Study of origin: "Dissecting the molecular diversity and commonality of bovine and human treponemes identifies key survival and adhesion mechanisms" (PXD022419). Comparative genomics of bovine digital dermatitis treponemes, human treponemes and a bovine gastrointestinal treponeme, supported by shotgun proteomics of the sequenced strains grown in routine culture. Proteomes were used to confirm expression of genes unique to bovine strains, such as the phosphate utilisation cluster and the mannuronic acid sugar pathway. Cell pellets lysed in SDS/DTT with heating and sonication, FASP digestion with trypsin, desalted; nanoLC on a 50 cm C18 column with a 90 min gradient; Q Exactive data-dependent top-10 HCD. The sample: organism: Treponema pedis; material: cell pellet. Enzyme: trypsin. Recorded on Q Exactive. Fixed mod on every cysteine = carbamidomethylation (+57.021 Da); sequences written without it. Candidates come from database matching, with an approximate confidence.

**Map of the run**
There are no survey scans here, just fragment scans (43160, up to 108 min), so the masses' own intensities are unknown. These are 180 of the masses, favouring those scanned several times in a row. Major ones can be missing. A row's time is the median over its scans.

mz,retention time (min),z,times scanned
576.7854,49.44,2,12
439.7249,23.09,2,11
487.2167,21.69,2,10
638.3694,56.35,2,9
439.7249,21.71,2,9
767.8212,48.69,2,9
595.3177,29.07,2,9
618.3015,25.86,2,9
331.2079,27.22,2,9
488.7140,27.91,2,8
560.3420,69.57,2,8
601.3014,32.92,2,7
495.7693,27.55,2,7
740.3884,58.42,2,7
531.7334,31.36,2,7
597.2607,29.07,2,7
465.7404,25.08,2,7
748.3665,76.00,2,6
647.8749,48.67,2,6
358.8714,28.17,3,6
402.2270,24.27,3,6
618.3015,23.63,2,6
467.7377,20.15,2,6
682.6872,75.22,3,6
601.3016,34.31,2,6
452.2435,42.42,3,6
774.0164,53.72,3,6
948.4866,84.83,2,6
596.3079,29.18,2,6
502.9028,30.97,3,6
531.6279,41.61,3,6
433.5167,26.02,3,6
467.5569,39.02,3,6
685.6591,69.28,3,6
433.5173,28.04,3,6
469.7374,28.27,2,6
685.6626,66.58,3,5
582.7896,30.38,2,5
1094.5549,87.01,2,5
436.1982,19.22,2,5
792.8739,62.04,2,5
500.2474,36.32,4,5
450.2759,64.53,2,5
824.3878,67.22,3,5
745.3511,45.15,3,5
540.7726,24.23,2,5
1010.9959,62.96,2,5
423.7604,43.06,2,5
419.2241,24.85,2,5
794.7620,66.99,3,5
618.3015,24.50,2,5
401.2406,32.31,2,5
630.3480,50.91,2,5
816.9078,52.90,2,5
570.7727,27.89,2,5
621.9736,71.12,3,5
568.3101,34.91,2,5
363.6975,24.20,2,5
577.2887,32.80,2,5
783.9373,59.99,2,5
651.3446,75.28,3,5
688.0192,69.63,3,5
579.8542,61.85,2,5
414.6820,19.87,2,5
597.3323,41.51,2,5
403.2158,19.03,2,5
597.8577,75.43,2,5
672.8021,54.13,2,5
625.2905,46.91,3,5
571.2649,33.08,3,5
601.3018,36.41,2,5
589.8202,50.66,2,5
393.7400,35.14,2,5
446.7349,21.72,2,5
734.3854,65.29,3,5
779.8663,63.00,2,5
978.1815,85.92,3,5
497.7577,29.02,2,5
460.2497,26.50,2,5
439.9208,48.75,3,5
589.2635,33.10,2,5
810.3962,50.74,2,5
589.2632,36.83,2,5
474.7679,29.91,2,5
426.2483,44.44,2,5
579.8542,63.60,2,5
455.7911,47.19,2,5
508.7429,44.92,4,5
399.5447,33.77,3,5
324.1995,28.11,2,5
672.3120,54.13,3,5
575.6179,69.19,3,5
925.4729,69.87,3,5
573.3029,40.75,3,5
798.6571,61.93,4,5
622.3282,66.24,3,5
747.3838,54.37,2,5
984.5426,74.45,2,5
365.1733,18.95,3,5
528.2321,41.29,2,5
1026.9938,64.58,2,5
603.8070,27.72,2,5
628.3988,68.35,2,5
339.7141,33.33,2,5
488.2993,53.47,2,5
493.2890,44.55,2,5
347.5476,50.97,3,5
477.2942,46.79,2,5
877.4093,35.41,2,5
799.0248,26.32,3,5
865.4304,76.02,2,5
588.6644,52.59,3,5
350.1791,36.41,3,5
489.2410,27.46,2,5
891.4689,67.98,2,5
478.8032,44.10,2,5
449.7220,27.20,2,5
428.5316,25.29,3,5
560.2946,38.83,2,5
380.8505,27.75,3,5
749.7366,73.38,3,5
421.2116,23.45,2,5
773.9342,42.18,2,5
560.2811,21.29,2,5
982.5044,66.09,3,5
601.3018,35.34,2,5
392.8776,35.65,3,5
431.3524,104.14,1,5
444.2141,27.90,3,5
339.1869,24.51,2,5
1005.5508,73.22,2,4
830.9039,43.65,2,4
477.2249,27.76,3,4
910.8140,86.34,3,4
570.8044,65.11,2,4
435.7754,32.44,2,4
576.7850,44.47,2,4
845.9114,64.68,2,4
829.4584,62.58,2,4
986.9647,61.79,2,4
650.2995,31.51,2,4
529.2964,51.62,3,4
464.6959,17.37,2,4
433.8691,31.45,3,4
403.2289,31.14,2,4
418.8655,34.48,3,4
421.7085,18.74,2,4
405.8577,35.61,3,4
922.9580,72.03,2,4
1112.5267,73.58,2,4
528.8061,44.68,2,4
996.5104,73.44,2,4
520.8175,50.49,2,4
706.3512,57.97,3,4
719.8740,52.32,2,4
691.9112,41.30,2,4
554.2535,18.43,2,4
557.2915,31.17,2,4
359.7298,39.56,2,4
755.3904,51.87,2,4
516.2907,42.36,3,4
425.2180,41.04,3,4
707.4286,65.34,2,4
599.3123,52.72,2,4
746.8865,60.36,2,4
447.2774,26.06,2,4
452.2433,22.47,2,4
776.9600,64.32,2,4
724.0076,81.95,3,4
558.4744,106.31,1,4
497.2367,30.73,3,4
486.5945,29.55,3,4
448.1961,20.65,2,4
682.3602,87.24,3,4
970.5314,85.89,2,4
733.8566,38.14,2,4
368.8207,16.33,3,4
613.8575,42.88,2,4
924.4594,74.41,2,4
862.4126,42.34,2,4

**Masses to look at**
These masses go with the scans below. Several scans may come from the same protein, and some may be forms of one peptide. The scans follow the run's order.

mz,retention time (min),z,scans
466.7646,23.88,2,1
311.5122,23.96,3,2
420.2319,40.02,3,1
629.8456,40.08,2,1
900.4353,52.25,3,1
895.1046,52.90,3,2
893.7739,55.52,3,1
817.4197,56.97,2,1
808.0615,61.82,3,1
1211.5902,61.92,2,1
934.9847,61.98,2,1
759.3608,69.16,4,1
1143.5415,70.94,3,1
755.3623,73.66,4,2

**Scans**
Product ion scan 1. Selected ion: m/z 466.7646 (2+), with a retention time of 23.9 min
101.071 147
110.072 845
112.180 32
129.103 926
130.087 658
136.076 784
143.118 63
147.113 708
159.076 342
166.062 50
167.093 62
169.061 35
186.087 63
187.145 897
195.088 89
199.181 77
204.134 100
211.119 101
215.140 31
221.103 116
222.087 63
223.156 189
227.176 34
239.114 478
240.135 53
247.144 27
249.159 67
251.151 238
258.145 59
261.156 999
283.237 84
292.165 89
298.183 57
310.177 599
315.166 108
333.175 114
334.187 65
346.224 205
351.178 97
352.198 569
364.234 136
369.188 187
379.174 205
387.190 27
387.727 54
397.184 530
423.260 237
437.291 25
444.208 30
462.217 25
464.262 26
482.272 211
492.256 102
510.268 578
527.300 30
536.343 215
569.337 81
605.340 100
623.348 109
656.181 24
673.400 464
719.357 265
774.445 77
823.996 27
Peptide candidates:
1. SATHIIYK: 99%
Marked peaks:
101.071 147 ?
110.072 845 immonium H
112.180 32 ?
129.103 926 y1-H2O
130.087 658 y1-NH3
136.076 784 immonium Y
143.118 63 ?
147.113 708 y1
159.076 342 b2
166.062 50 ?
167.093 62 ?
169.061 35 ?
186.087 63 ?
187.145 897 ?
195.088 89 ?
199.181 77 internal II-CO
204.134 100 ?
211.119 101 internal TH-CO
215.140 31 ?
221.103 116 internal TH-H2O
222.087 63 ?
223.156 189 internal HI-CO
227.176 34 internal II
239.114 478 internal TH
240.135 53 ?
247.144 27 ?
249.159 67 ?
251.151 238 internal HI
258.145 59 ?
261.156 999 ?
283.237 84 ?
292.165 89 y2-H2O
298.183 57 ?
310.177 599 y2
315.166 108 ?
333.175 114 ?
334.187 65 internal THI-H2O
346.224 205 ?
351.178 97 ?
352.198 569 internal THI
364.234 136 internal HII
369.188 187 a4
379.174 205 b4-H2O
387.190 27 ?
387.727 54 y6++
397.184 530 b4
423.260 237 y3
437.291 25 ?
444.208 30 ?
462.217 25 ?
464.262 26 ?
482.272 211 a5
492.256 102 b5-H2O
510.268 578 b5
527.300 30 internal HIIY
536.343 215 y4
569.337 81 ?
605.340 100 b6-H2O
623.348 109 b6
656.181 24 ?
673.400 464 y5
719.357 265 ?
774.445 77 y6
823.996 27 ?

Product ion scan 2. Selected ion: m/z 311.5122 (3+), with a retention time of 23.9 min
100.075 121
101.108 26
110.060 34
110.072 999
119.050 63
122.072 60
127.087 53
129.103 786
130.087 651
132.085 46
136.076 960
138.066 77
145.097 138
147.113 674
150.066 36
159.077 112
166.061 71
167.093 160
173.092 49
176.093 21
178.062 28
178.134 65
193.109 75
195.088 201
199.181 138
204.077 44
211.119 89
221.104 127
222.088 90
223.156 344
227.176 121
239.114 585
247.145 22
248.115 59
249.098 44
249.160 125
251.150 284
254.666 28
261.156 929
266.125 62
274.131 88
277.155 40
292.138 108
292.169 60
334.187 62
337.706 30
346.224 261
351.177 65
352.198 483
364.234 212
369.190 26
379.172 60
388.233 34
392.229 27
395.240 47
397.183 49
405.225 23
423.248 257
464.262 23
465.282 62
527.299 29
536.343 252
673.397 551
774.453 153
Same neutral mass as scan 1, in a different charge state and at about the same time. Shared peaks include that scan's b2, b4, y1, y4, y5 and y6.
Peptide candidates:
1. SATHIIYK: 99%
Marked peaks:
100.075 121 ?
101.108 26 immonium K
110.060 34 ?
110.072 999 immonium H
119.050 63 ?
122.072 60 ?
127.087 53 ?
129.103 786 y1-H2O
130.087 651 y1-NH3
132.085 46 ?
136.076 960 immonium Y
138.066 77 ?
145.097 138 internal AT-CO
147.113 674 y1
150.066 36 ?
159.077 112 b2
166.061 71 ?
167.093 160 ?
173.092 49 internal AT
176.093 21 ?
178.062 28 ?
178.134 65 ?
193.109 75 ?
195.088 201 ?
199.181 138 internal II-CO
204.077 44 ?
211.119 89 internal TH-CO
221.104 127 internal TH-H2O
222.088 90 ?
223.156 344 internal HI-CO
227.176 121 internal II
239.114 585 internal TH
247.145 22 ?
248.115 59 ?
249.098 44 ?
249.160 125 internal IY-CO
251.150 284 internal HI
254.666 28 ?
261.156 929 ?
266.125 62 ?
274.131 88 ?
277.155 40 internal IY
292.138 108 ?
292.169 60 ?
334.187 62 internal THI-H2O
337.706 30 ?
346.224 261 ?
351.177 65 ?
352.198 483 internal THI
364.234 212 internal HII
369.190 26 a4
379.172 60 b4-H2O
388.233 34 ?
392.229 27 ?
395.240 47 ?
397.183 49 b4
405.225 23 ?
423.248 257 y7++
464.262 23 ?
465.282 62 internal THII
527.299 29 internal HIIY
536.343 252 y4
673.397 551 y5
774.453 153 y6

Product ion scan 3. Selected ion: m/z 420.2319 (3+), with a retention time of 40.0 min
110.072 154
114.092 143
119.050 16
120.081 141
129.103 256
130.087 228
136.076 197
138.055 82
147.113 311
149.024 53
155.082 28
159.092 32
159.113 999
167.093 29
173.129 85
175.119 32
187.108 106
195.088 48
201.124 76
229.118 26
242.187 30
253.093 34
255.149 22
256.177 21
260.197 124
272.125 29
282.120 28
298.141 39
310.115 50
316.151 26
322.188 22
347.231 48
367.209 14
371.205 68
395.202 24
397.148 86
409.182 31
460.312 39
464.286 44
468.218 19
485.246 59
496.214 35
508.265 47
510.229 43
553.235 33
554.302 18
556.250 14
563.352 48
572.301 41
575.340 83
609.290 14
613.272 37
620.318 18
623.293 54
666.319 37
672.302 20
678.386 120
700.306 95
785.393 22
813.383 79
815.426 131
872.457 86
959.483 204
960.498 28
Peptide candidates:
1. SVLSGHDVGFIK: 99%
Marked peaks:
110.072 154 immonium H
114.092 143 ?
119.050 16 ?
120.081 141 immonium F
129.103 256 y1-H2O
130.087 228 y1-NH3
136.076 197 ?
138.055 82 ?
147.113 311 y1
149.024 53 ?
155.082 28 ?
159.092 32 ?
159.113 999 a2
167.093 29 internal GH-CO
173.129 85 internal LS-CO
175.119 32 ?
187.108 106 b2
195.088 48 internal GH
201.124 76 internal LS
229.118 26 ?
242.187 30 ?
253.093 34 internal HD
255.149 22 ?
256.177 21 ?
260.197 124 y2
272.125 29 internal DVG
282.120 28 internal SGH
298.141 39 ?
310.115 50 internal GHD
316.151 26 ?
322.188 22 ?
347.231 48 ?
367.209 14 ?
371.205 68 ?
395.202 24 internal LSGH
397.148 86 internal SGHD
409.182 31 internal GHDV
460.312 39 ?
464.286 44 y4
468.218 19 ?
485.246 59 ?
496.214 35 ?
508.265 47 ?
510.229 43 ?
553.235 33 ?
554.302 18 ?
556.250 14 ?
563.352 48 y5
572.301 41 ?
575.340 83 ?
609.290 14 ?
613.272 37 ?
620.318 18 ?
623.293 54 ?
666.319 37 ?
672.302 20 ?
678.386 120 y6
700.306 95 ?
785.393 22 ?
813.383 79 ?
815.426 131 y7
872.457 86 y8
959.483 204 y9
960.498 28 ?
Probably mixed in: KIADGSLDLSIK (3+, m/z 420.58): b2 242.19, y3 347.23, y4 460.31, b6 572.30, y5 575.34

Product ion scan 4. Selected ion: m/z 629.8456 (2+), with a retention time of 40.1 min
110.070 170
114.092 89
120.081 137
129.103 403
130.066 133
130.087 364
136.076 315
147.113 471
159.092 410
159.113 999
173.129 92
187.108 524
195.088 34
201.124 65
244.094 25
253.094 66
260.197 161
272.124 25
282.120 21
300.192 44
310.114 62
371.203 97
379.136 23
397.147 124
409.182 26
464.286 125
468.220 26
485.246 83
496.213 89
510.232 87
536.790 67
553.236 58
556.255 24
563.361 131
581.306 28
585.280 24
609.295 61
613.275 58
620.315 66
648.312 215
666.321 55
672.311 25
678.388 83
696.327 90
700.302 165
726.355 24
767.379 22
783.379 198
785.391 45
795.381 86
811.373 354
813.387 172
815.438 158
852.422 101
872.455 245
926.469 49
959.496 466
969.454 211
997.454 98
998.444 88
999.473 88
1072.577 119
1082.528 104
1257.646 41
The same neutral mass as scan 3, at another charge and at about the same time. The peaks in common include that scan's y1, y2, y4, y5, y6, y7, y8 and y9.
Peptide candidates:
1. SVLSGHDVGFIK: 99%
Marked peaks:
110.070 170 immonium H
114.092 89 ?
120.081 137 immonium F
129.103 403 y1-H2O
130.066 133 ?
130.087 364 y1-NH3
136.076 315 ?
147.113 471 y1
159.092 410 ?
159.113 999 a2
173.129 92 internal LS-CO
187.108 524 b2
195.088 34 internal GH
201.124 65 internal LS
244.094 25 ?
253.094 66 internal HD
260.197 161 y2
272.124 25 internal DVG
282.120 21 internal SGH
300.192 44 b3
310.114 62 internal GHD
371.203 97 ?
379.136 23 ?
397.147 124 internal SGHD
409.182 26 internal GHDV
464.286 125 y4
468.220 26 ?
485.246 83 ?
496.213 89 ?
510.232 87 ?
536.790 67 y10++
553.236 58 ?
556.255 24 ?
563.361 131 y5
581.306 28 b6
585.280 24 ?
609.295 61 ?
613.275 58 ?
620.315 66 ?
648.312 215 ?
666.321 55 ?
672.311 25 ?
678.388 83 y6
696.327 90 b7
700.302 165 ?
726.355 24 ?
767.379 22 ?
783.379 198 ?
785.391 45 ?
795.381 86 ?
811.373 354 ?
813.387 172 ?
815.438 158 y7
852.422 101 b9
872.455 245 y8
926.469 49 ?
959.496 466 y9
969.454 211 ?
997.454 98 ?
998.444 88 ?
999.473 88 b10
1072.577 119 y10
1082.528 104 ?
1257.646 41 ?

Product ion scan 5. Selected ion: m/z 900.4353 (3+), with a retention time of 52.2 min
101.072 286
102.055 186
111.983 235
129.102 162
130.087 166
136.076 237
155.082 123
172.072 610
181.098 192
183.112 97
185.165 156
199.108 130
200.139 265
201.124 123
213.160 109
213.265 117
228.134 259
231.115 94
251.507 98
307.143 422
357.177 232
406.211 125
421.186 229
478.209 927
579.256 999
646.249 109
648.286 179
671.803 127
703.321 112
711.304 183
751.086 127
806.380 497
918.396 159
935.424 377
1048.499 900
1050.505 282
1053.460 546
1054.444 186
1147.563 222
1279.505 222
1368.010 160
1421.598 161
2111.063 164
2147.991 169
Peptide candidates:
1. GNVM(+15.99)LAHNAENQGSLVIENLTGNCK: 90%
Marked peaks:
101.072 286 immonium Q
102.055 186 immonium E
111.983 235 ?
129.102 162 y1-H2O
130.087 166 y1-NH3
136.076 237 ?
155.082 123 ?
172.072 610 b2
181.098 192 ?
183.112 97 internal SL-H2O
185.165 156 internal LV-CO
199.108 130 ?
200.139 265 internal NL-CO
201.124 123 internal SL
213.160 109 internal LV
213.265 117 ?
228.134 259 internal NL
231.115 94 ?
251.507 98 ?
307.143 422 y2
357.177 232 internal IEN
406.211 125 ?
421.186 229 y3
478.209 927 y4
579.256 999 y5
646.249 109 ?
648.286 179 b12++
671.803 127 ?
703.321 112 ?
711.304 183 b14-H2O++
751.086 127 ?
806.380 497 y7
918.396 159 y8-NH3
935.424 377 y8
1048.499 900 y9
1050.505 282 ?
1053.460 546 b10
1054.444 186 ?
1147.563 222 y10
1279.505 222 ?
1368.010 160 ?
1421.598 161 b14-H2O
2111.063 164 ?
2147.991 169 ?

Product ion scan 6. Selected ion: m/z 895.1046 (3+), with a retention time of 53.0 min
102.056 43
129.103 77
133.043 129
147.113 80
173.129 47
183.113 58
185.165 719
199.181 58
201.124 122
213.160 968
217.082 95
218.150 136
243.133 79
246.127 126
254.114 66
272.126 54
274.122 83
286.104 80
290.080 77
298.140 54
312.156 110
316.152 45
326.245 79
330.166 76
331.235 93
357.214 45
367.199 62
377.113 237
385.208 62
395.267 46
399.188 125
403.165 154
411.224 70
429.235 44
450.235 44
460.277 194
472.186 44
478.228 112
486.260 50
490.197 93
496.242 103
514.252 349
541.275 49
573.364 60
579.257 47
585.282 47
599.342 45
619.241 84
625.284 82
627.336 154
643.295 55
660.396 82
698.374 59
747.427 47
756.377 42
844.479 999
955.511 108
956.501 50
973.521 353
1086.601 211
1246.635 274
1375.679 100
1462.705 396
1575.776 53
Peptide candidates:
1. GNVMLAHNAENQGSLVIENLTGNCK: 60%
Marked peaks:
102.056 43 immonium E
129.103 77 y1-H2O
133.043 129 immonium C(cam)
147.113 80 y1
173.129 47 ?
183.113 58 ?
185.165 719 ?
199.181 58 ?
201.124 122 ?
213.160 968 ?
217.082 95 ?
218.150 136 ?
243.133 79 ?
246.127 126 ?
254.114 66 b3-NH3
272.126 54 ?
274.122 83 ?
286.104 80 ?
290.080 77 ?
298.140 54 ?
312.156 110 ?
316.152 45 ?
326.245 79 ?
330.166 76 ?
331.235 93 ?
357.214 45 ?
367.199 62 ?
377.113 237 ?
385.208 62 ?
395.267 46 ?
399.188 125 ?
403.165 154 ?
411.224 70 ?
429.235 44 ?
450.235 44 ?
460.277 194 ?
472.186 44 ?
478.228 112 ?
486.260 50 ?
490.197 93 ?
496.242 103 ?
514.252 349 ?
541.275 49 ?
573.364 60 ?
579.257 47 y5
585.282 47 ?
599.342 45 ?
619.241 84 ?
625.284 82 ?
627.336 154 ?
643.295 55 ?
660.396 82 ?
698.374 59 ?
747.427 47 ?
756.377 42 ?
844.479 999 ?
955.511 108 ?
956.501 50 ?
973.521 353 ?
1086.601 211 ?
1246.635 274 ?
1375.679 100 ?
1462.705 396 ?
1575.776 53 ?
Probably mixed in: VLISECIEPSSIEIAK (2+, m/z 894.48): b2 213.16, y2 218.15, b3 326.25, y3 331.24, y4 460.28, y5 573.36, y6 660.40, y7 747.43, y8 844.48, y9 973.52, y10 1086.60, y11 1246.64, y12 1375.68, y13 1462.71

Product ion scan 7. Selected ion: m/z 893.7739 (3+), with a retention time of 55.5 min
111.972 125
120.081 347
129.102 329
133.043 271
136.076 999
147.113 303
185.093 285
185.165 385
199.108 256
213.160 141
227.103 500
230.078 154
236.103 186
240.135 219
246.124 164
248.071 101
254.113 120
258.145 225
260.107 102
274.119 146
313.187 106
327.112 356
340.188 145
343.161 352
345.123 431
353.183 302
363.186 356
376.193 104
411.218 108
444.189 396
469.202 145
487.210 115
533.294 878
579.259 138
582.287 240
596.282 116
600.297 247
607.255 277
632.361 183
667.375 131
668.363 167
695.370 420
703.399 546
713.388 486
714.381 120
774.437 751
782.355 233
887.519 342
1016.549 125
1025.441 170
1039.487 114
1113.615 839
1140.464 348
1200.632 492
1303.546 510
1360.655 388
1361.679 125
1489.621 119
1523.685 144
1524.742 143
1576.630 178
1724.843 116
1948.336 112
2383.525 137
Peptide candidates:
1. EKNDIIPSCVYCSPEIAAVGLSEK: 99%
Marked peaks:
111.972 125 ?
120.081 347 ?
129.102 329 y1-H2O
133.043 271 immonium C(cam)
136.076 999 immonium Y
147.113 303 y1
185.093 285 internal PS
185.165 385 ?
199.108 256 internal PE-CO
213.160 141 ?
227.103 500 internal PE
230.078 154 internal ND
236.103 186 ?
240.135 219 b2-H2O
246.124 164 ?
248.071 101 internal SC
254.113 120 ?
258.145 225 b2
260.107 102 internal CV
274.119 146 ?
313.187 106 ?
327.112 356 internal PSC-H2O
340.188 145 internal PEI
343.161 352 internal NDI
345.123 431 internal PSC
353.183 302 ?
363.186 356 y3
376.193 104 ?
411.218 108 ?
444.189 396 internal PSCV
469.202 145 b4-H2O
487.210 115 b4
533.294 878 y5
579.259 138 ?
582.287 240 b5-H2O
596.282 116 ?
600.297 247 b5
607.255 277 internal PSCVY
632.361 183 y6
667.375 131 ?
668.363 167 ?
695.370 420 b6-H2O
703.399 546 y7
713.388 486 b6
714.381 120 ?
774.437 751 y8
782.355 233 ?
887.519 342 y9
1016.549 125 y10
1025.441 170 ?
1039.487 114 b9-H2O
1113.615 839 y11
1140.464 348 ?
1200.632 492 y12
1303.546 510 ?
1360.655 388 ?
1361.679 125 ?
1489.621 119 ?
1523.685 144 ?
1524.742 143 ?
1576.630 178 ?
1724.843 116 ?
1948.336 112 ?
2383.525 137 ?

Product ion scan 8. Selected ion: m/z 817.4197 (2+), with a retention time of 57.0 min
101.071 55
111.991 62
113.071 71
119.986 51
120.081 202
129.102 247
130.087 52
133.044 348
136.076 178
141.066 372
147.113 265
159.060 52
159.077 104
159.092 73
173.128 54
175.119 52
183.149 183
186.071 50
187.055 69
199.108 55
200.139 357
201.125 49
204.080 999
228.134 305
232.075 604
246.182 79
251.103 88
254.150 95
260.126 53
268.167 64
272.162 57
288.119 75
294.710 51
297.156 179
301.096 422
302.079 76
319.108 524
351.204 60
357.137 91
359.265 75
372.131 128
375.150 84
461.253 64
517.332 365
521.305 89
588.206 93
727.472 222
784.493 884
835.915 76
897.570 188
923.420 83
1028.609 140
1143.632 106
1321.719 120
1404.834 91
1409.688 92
Peptide candidates:
1. CASATDMIGPIGTLVK: 99%
Marked peaks:
101.071 55 ?
111.991 62 ?
113.071 71 ?
119.986 51 ?
120.081 202 ?
129.102 247 y1-H2O
130.087 52 y1-NH3
133.044 348 a1
136.076 178 ?
141.066 372 internal AS-H2O
147.113 265 y1
159.060 52 ?
159.077 104 internal AS
159.092 73 ?
173.128 54 ?
175.119 52 ?
183.149 183 ?
186.071 50 ?
187.055 69 ?
199.108 55 ?
200.139 357 ?
201.125 49 ?
204.080 999 a2
228.134 305 ?
232.075 604 b2
246.182 79 y2
251.103 88 ?
254.150 95 internal IGT-H2O
260.126 53 internal SAT
268.167 64 internal IGP
272.162 57 internal IGT
288.119 75 internal ATD
294.710 51 ?
297.156 179 ?
301.096 422 b3-H2O
302.079 76 ?
319.108 524 b3
351.204 60 ?
357.137 91 ?
359.265 75 y3
372.131 128 b4-H2O
375.150 84 internal SATD
461.253 64 ?
517.332 365 y5
521.305 89 ?
588.206 93 b6-H2O
727.472 222 y7
784.493 884 y8
835.915 76 ?
897.570 188 y9
923.420 83 ?
1028.609 140 y10
1143.632 106 y11
1321.719 120 ?
1404.834 91 ?
1409.688 92 ?

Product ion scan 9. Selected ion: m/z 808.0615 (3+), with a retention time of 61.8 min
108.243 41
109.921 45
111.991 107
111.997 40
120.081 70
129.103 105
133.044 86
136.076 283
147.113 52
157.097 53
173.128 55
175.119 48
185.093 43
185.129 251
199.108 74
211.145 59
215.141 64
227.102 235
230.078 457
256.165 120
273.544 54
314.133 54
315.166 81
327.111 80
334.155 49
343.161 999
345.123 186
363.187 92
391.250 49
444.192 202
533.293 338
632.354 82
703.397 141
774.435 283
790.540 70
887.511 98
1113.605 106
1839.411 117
Against scan 7, this peptide measures about 257.14 Da lighter. Shared peaks include that scan's y1, y3, y5, y7, y8, y9 and y11. Shifted by that mass: that scan's b4 to 230.08 (b2 here), b5 to 343.16 (b3 here).
Peptide candidates:
1. NDIIPSCVYCSPEIAAVGLSEK: 90%
Marked peaks:
108.243 41 ?
109.921 45 ?
111.991 107 ?
111.997 40 ?
120.081 70 ?
129.103 105 y1-H2O
133.044 86 immonium C(cam)
136.076 283 immonium Y
147.113 52 y1
157.097 53 internal VG
173.128 55 ?
175.119 48 ?
185.093 43 internal PS
185.129 251 internal IA
199.108 74 internal PE-CO
211.145 59 internal IP
215.141 64 ?
227.102 235 internal PE
230.078 457 b2
256.165 120 internal IAA
273.544 54 ?
314.133 54 internal SPE
315.166 81 a3
327.111 80 internal PSC-H2O
334.155 49 ?
343.161 999 b3
345.123 186 internal PSC
363.187 92 y3
391.250 49 ?
444.192 202 internal PSCV
533.293 338 y5
632.354 82 ?
703.397 141 y7
774.435 283 y8
790.540 70 ?
887.511 98 y9
1113.605 106 y11
1839.411 117 ?

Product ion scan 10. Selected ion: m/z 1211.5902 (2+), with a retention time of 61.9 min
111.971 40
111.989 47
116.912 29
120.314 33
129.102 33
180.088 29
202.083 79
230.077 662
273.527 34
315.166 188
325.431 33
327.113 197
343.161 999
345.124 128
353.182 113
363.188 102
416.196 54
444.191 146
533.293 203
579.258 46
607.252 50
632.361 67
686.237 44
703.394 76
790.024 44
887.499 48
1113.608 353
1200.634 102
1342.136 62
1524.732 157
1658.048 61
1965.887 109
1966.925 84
Same neutral mass as scan 9, at another charge and at about the same time. Shared peaks include scan 9's b2, b3, y3, y5, y7 and y11.
Peptide candidates:
1. NDIIPSCVYCSPEIAAVGLSEK: 90%
Marked peaks:
111.971 40 ?
111.989 47 ?
116.912 29 ?
120.314 33 ?
129.102 33 y1-H2O
180.088 29 ?
202.083 79 a2
230.077 662 b2
273.527 34 ?
315.166 188 a3
325.431 33 ?
327.113 197 internal PSC-H2O
343.161 999 b3
345.124 128 internal PSC
353.182 113 ?
363.188 102 y3
416.196 54 ?
444.191 146 internal PSCV
533.293 203 y5
579.258 46 ?
607.252 50 internal PSCVY
632.361 67 y6
686.237 44 ?
703.394 76 y7
790.024 44 ?
887.499 48 ?
1113.608 353 y11
1200.634 102 ?
1342.136 62 ?
1524.732 157 ?
1658.048 61 ?
1965.887 109 ?
1966.925 84 y18

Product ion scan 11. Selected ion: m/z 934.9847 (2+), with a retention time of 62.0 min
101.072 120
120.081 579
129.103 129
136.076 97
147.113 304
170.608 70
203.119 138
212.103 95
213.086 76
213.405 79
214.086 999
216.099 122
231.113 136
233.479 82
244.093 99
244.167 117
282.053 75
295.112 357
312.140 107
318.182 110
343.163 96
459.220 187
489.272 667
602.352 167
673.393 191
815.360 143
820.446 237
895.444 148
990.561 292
Peptide candidates:
1. FM(+15.99)QTNIQGIFAIGDAVK: 90%
Marked peaks:
101.072 120 immonium Q
120.081 579 immonium F
129.103 129 y1-H2O
136.076 97 ?
147.113 304 y1
170.608 70 ?
203.119 138 ?
212.103 95 ?
213.086 76 ?
213.405 79 ?
214.086 999 ?
216.099 122 internal TN
231.113 136 b2-CH4SO
233.479 82 ?
244.093 99 internal GDA
244.167 117 ?
282.053 75 ?
295.112 357 b2
312.140 107 ?
318.182 110 internal GIF
343.163 96 internal GDAV
459.220 187 ?
489.272 667 y5
602.352 167 y6
673.393 191 y7
815.360 143 ?
820.446 237 y8
895.444 148 ?
990.561 292 y10

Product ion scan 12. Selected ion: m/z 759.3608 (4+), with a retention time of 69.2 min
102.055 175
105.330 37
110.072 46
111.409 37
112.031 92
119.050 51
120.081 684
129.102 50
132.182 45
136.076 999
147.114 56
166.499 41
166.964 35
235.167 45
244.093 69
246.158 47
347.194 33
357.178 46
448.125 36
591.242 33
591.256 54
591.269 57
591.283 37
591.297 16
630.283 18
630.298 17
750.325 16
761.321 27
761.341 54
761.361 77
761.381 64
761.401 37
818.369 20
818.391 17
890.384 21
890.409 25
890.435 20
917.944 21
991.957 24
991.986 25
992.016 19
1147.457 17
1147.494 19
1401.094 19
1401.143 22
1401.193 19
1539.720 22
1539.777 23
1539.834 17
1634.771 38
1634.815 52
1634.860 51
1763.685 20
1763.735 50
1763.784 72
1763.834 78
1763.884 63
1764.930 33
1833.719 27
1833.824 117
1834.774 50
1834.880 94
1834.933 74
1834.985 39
Peptide candidates:
1. ENILHSM(+15.99)YPHPTVVEAFYEAVEDAEK: 90%
Marked peaks:
102.055 175 a1
105.330 37 ?
110.072 46 immonium H
111.409 37 ?
112.031 92 ?
119.050 51 ?
120.081 684 immonium F
129.102 50 y1-H2O
132.182 45 ?
136.076 999 immonium Y
147.114 56 y1
166.499 41 ?
166.964 35 ?
235.167 45 ?
244.093 69 b2
246.158 47 ?
347.194 33 y3
357.178 46 b3
448.125 36 ?
591.242 33 ?
591.256 54 y5
591.269 57 ?
591.283 37 ?
591.297 16 ?
630.283 18 ?
630.298 17 ?
750.325 16 ?
761.321 27 ?
761.341 54 ?
761.361 77 y7
761.381 64 ?
761.401 37 ?
818.369 20 ?
818.391 17 ?
890.384 21 ?
890.409 25 y8
890.435 20 ?
917.944 21 b16++
991.957 24 ?
991.986 25 ?
992.016 19 ?
1147.457 17 ?
1147.494 19 ?
1401.094 19 ?
1401.143 22 ?
1401.193 19 ?
1539.720 22 ?
1539.777 23 ?
1539.834 17 ?
1634.771 38 ?
1634.815 52 b14
1634.860 51 ?
1763.685 20 ?
1763.735 50 ?
1763.784 72 ?
1763.834 78 b15
1763.884 63 ?
1764.930 33 ?
1833.719 27 ?
1833.824 117 ?
1834.774 50 ?
1834.880 94 b16
1834.933 74 ?
1834.985 39 ?

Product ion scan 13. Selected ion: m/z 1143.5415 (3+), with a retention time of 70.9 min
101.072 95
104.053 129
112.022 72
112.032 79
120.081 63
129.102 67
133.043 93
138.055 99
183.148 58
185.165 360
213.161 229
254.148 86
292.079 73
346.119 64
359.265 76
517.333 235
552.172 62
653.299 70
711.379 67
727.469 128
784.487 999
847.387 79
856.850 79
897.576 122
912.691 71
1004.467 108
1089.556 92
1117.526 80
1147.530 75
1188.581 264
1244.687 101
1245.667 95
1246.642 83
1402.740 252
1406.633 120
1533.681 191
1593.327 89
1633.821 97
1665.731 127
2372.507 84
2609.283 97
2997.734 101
Compared with scan 8, this peptide measures about 1794.78 Da heavier. The peaks in common include that scan's y3, y5, y7, y8 and y9.
Peptide candidates:
1. VLFDEEDRLAGCQMMCASATDMIGPIGTLVK: 90%
Marked peaks:
101.072 95 immonium Q
104.053 129 immonium M
112.022 72 ?
112.032 79 ?
120.081 63 immonium F
129.102 67 y1-H2O
133.043 93 immonium C(cam)
138.055 99 ?
183.148 58 ?
185.165 360 a2
213.161 229 b2
254.148 86 ?
292.079 73 internal MC
346.119 64 internal GCQ
359.265 76 y3
517.333 235 y5
552.172 62 ?
653.299 70 ?
711.379 67 ?
727.469 128 y7
784.487 999 y8
847.387 79 ?
856.850 79 ?
897.576 122 y9
912.691 71 ?
1004.467 108 b8
1089.556 92 ?
1117.526 80 ?
1147.530 75 y22-H2O++
1188.581 264 b10
1244.687 101 y12
1245.667 95 ?
1246.642 83 ?
1402.740 252 y14
1406.633 120 ?
1533.681 191 b13
1593.327 89 ?
1633.821 97 y16
1665.731 127 ?
2372.507 84 ?
2609.283 97 ?
2997.734 101 ?

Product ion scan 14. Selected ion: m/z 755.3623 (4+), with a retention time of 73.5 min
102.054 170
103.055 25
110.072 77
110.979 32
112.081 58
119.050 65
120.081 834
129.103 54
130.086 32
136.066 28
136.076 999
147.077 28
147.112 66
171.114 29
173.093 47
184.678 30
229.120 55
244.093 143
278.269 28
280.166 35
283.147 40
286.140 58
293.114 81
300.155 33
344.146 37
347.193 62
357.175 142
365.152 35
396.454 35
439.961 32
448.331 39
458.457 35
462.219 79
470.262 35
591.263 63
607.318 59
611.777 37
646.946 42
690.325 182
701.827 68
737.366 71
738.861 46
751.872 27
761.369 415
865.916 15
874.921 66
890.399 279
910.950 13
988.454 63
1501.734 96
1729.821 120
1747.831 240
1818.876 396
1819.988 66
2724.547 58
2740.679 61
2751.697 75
Against scan 12, the neutral mass is about 15.99 Da lighter. Shared peaks include scan 12's b2, b3, y1, y3, y5, y7 and y8. Moved by the same mass: that scan's b15 to 1747.83, b16 to 1818.88.
Peptide candidates:
1. ENILHSMYPHPTVVEAFYEAVEDAEK: 99%
Marked peaks:
102.054 170 a1
103.055 25 ?
110.072 77 immonium H
110.979 32 ?
112.081 58 ?
119.050 65 ?
120.081 834 immonium F
129.103 54 y1-H2O
130.086 32 y1-NH3
136.066 28 ?
136.076 999 immonium Y
147.077 28 ?
147.112 66 y1
171.114 29 internal AV
173.093 47 ?
184.678 30 ?
229.120 55 internal VE
244.093 143 b2
278.269 28 ?
280.166 35 ?
283.147 40 ?
286.140 58 ?
293.114 81 internal YE
300.155 33 internal VEA
344.146 37 internal VED
347.193 62 y3
357.175 142 b3
365.152 35 ?
396.454 35 ?
439.961 32 ?
448.331 39 ?
458.457 35 ?
462.219 79 y4
470.262 35 b4
591.263 63 y5
607.318 59 b5
611.777 37 b10++
646.946 42 ?
690.325 182 y6
701.827 68 b12-H2O++
737.366 71 ?
738.861 46 ?
751.872 27 b13-NH3++
761.369 415 y7
865.916 15 b15-NH3++
874.921 66 ?
890.399 279 y8
910.950 13 ?
988.454 63 b8
1501.734 96 b13-H2O
1729.821 120 b15-H2O
1747.831 240 b15
1818.876 396 b16
1819.988 66 ?
2724.547 58 ?
2740.679 61 ?
2751.697 75 ?

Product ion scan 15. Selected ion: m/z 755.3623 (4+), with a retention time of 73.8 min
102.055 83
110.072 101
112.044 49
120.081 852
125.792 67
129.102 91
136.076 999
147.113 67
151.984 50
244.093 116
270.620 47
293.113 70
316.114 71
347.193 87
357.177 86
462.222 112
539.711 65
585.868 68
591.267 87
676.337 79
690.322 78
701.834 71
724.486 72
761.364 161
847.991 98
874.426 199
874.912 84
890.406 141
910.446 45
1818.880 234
The same precursor as scan 14 and at about the same time. The peaks in common include that scan's b16, y1, y3, y4, y5, y6, y7 and y8.
Peptide candidates:
1. ENILHSMYPHPTVVEAFYEAVEDAEK: 90%
Marked peaks:
102.055 83 a1
110.072 101 immonium H
112.044 49 ?
120.081 852 immonium F
125.792 67 ?
129.102 91 y1-H2O
136.076 999 immonium Y
147.113 67 y1
151.984 50 ?
244.093 116 b2
270.620 47 ?
293.113 70 internal YE
316.114 71 internal EDA
347.193 87 y3
357.177 86 b3
462.222 112 y4
539.711 65 ?
585.868 68 ?
591.267 87 y5
676.337 79 b6-H2O
690.322 78 y6
701.834 71 b12-H2O++
724.486 72 ?
761.364 161 y7
847.991 98 ?
874.426 199 b15++
874.912 84 ?
890.406 141 y8
910.446 45 ?
1818.880 234 b16

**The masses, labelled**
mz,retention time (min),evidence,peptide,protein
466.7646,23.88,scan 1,SATHIIYK,lpdA
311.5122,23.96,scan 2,SATHIIYK,lpdA
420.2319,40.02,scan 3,SVLSGHDVGFIK,lpdA
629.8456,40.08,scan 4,SVLSGHDVGFIK,lpdA
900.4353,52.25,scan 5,GNVM(+15.99)LAHNAENQGSLVIENLTGNCK,lpdA
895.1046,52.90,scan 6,GNVMLAHNAENQGSLVIENLTGNCK (uncertain),"lpdA, if the peptide is right"
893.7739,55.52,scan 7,EKNDIIPSCVYCSPEIAAVGLSEK,lpdA
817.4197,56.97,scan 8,CASATDMIGPIGTLVK,lpdA
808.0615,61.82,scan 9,NDIIPSCVYCSPEIAAVGLSEK,lpdA
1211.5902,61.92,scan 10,NDIIPSCVYCSPEIAAVGLSEK,lpdA
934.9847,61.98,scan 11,FM(+15.99)QTNIQGIFAIGDAVK,lpdA
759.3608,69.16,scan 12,ENILHSM(+15.99)YPHPTVVEAFYEAVEDAEK,lpdA
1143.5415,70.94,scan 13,VLFDEEDRLAGCQMMCASATDMIGPIGTLVK,lpdA
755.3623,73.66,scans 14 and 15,ENILHSMYPHPTVVEAFYEAVEDAEK,lpdA

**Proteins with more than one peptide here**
- Scans 1, 2, 3, 4, 5, 7, 8, 9, 10, 11, 12, 13, 14 and 15: 9 peptides of Dihydrolipoyl dehydrogenase (lpdA, S5ZZX2, Treponema pedis). These scans cover residues 283-324, 326-349, 371-413 and 419-452 of its 453 residues. Scan 6 may belong here too.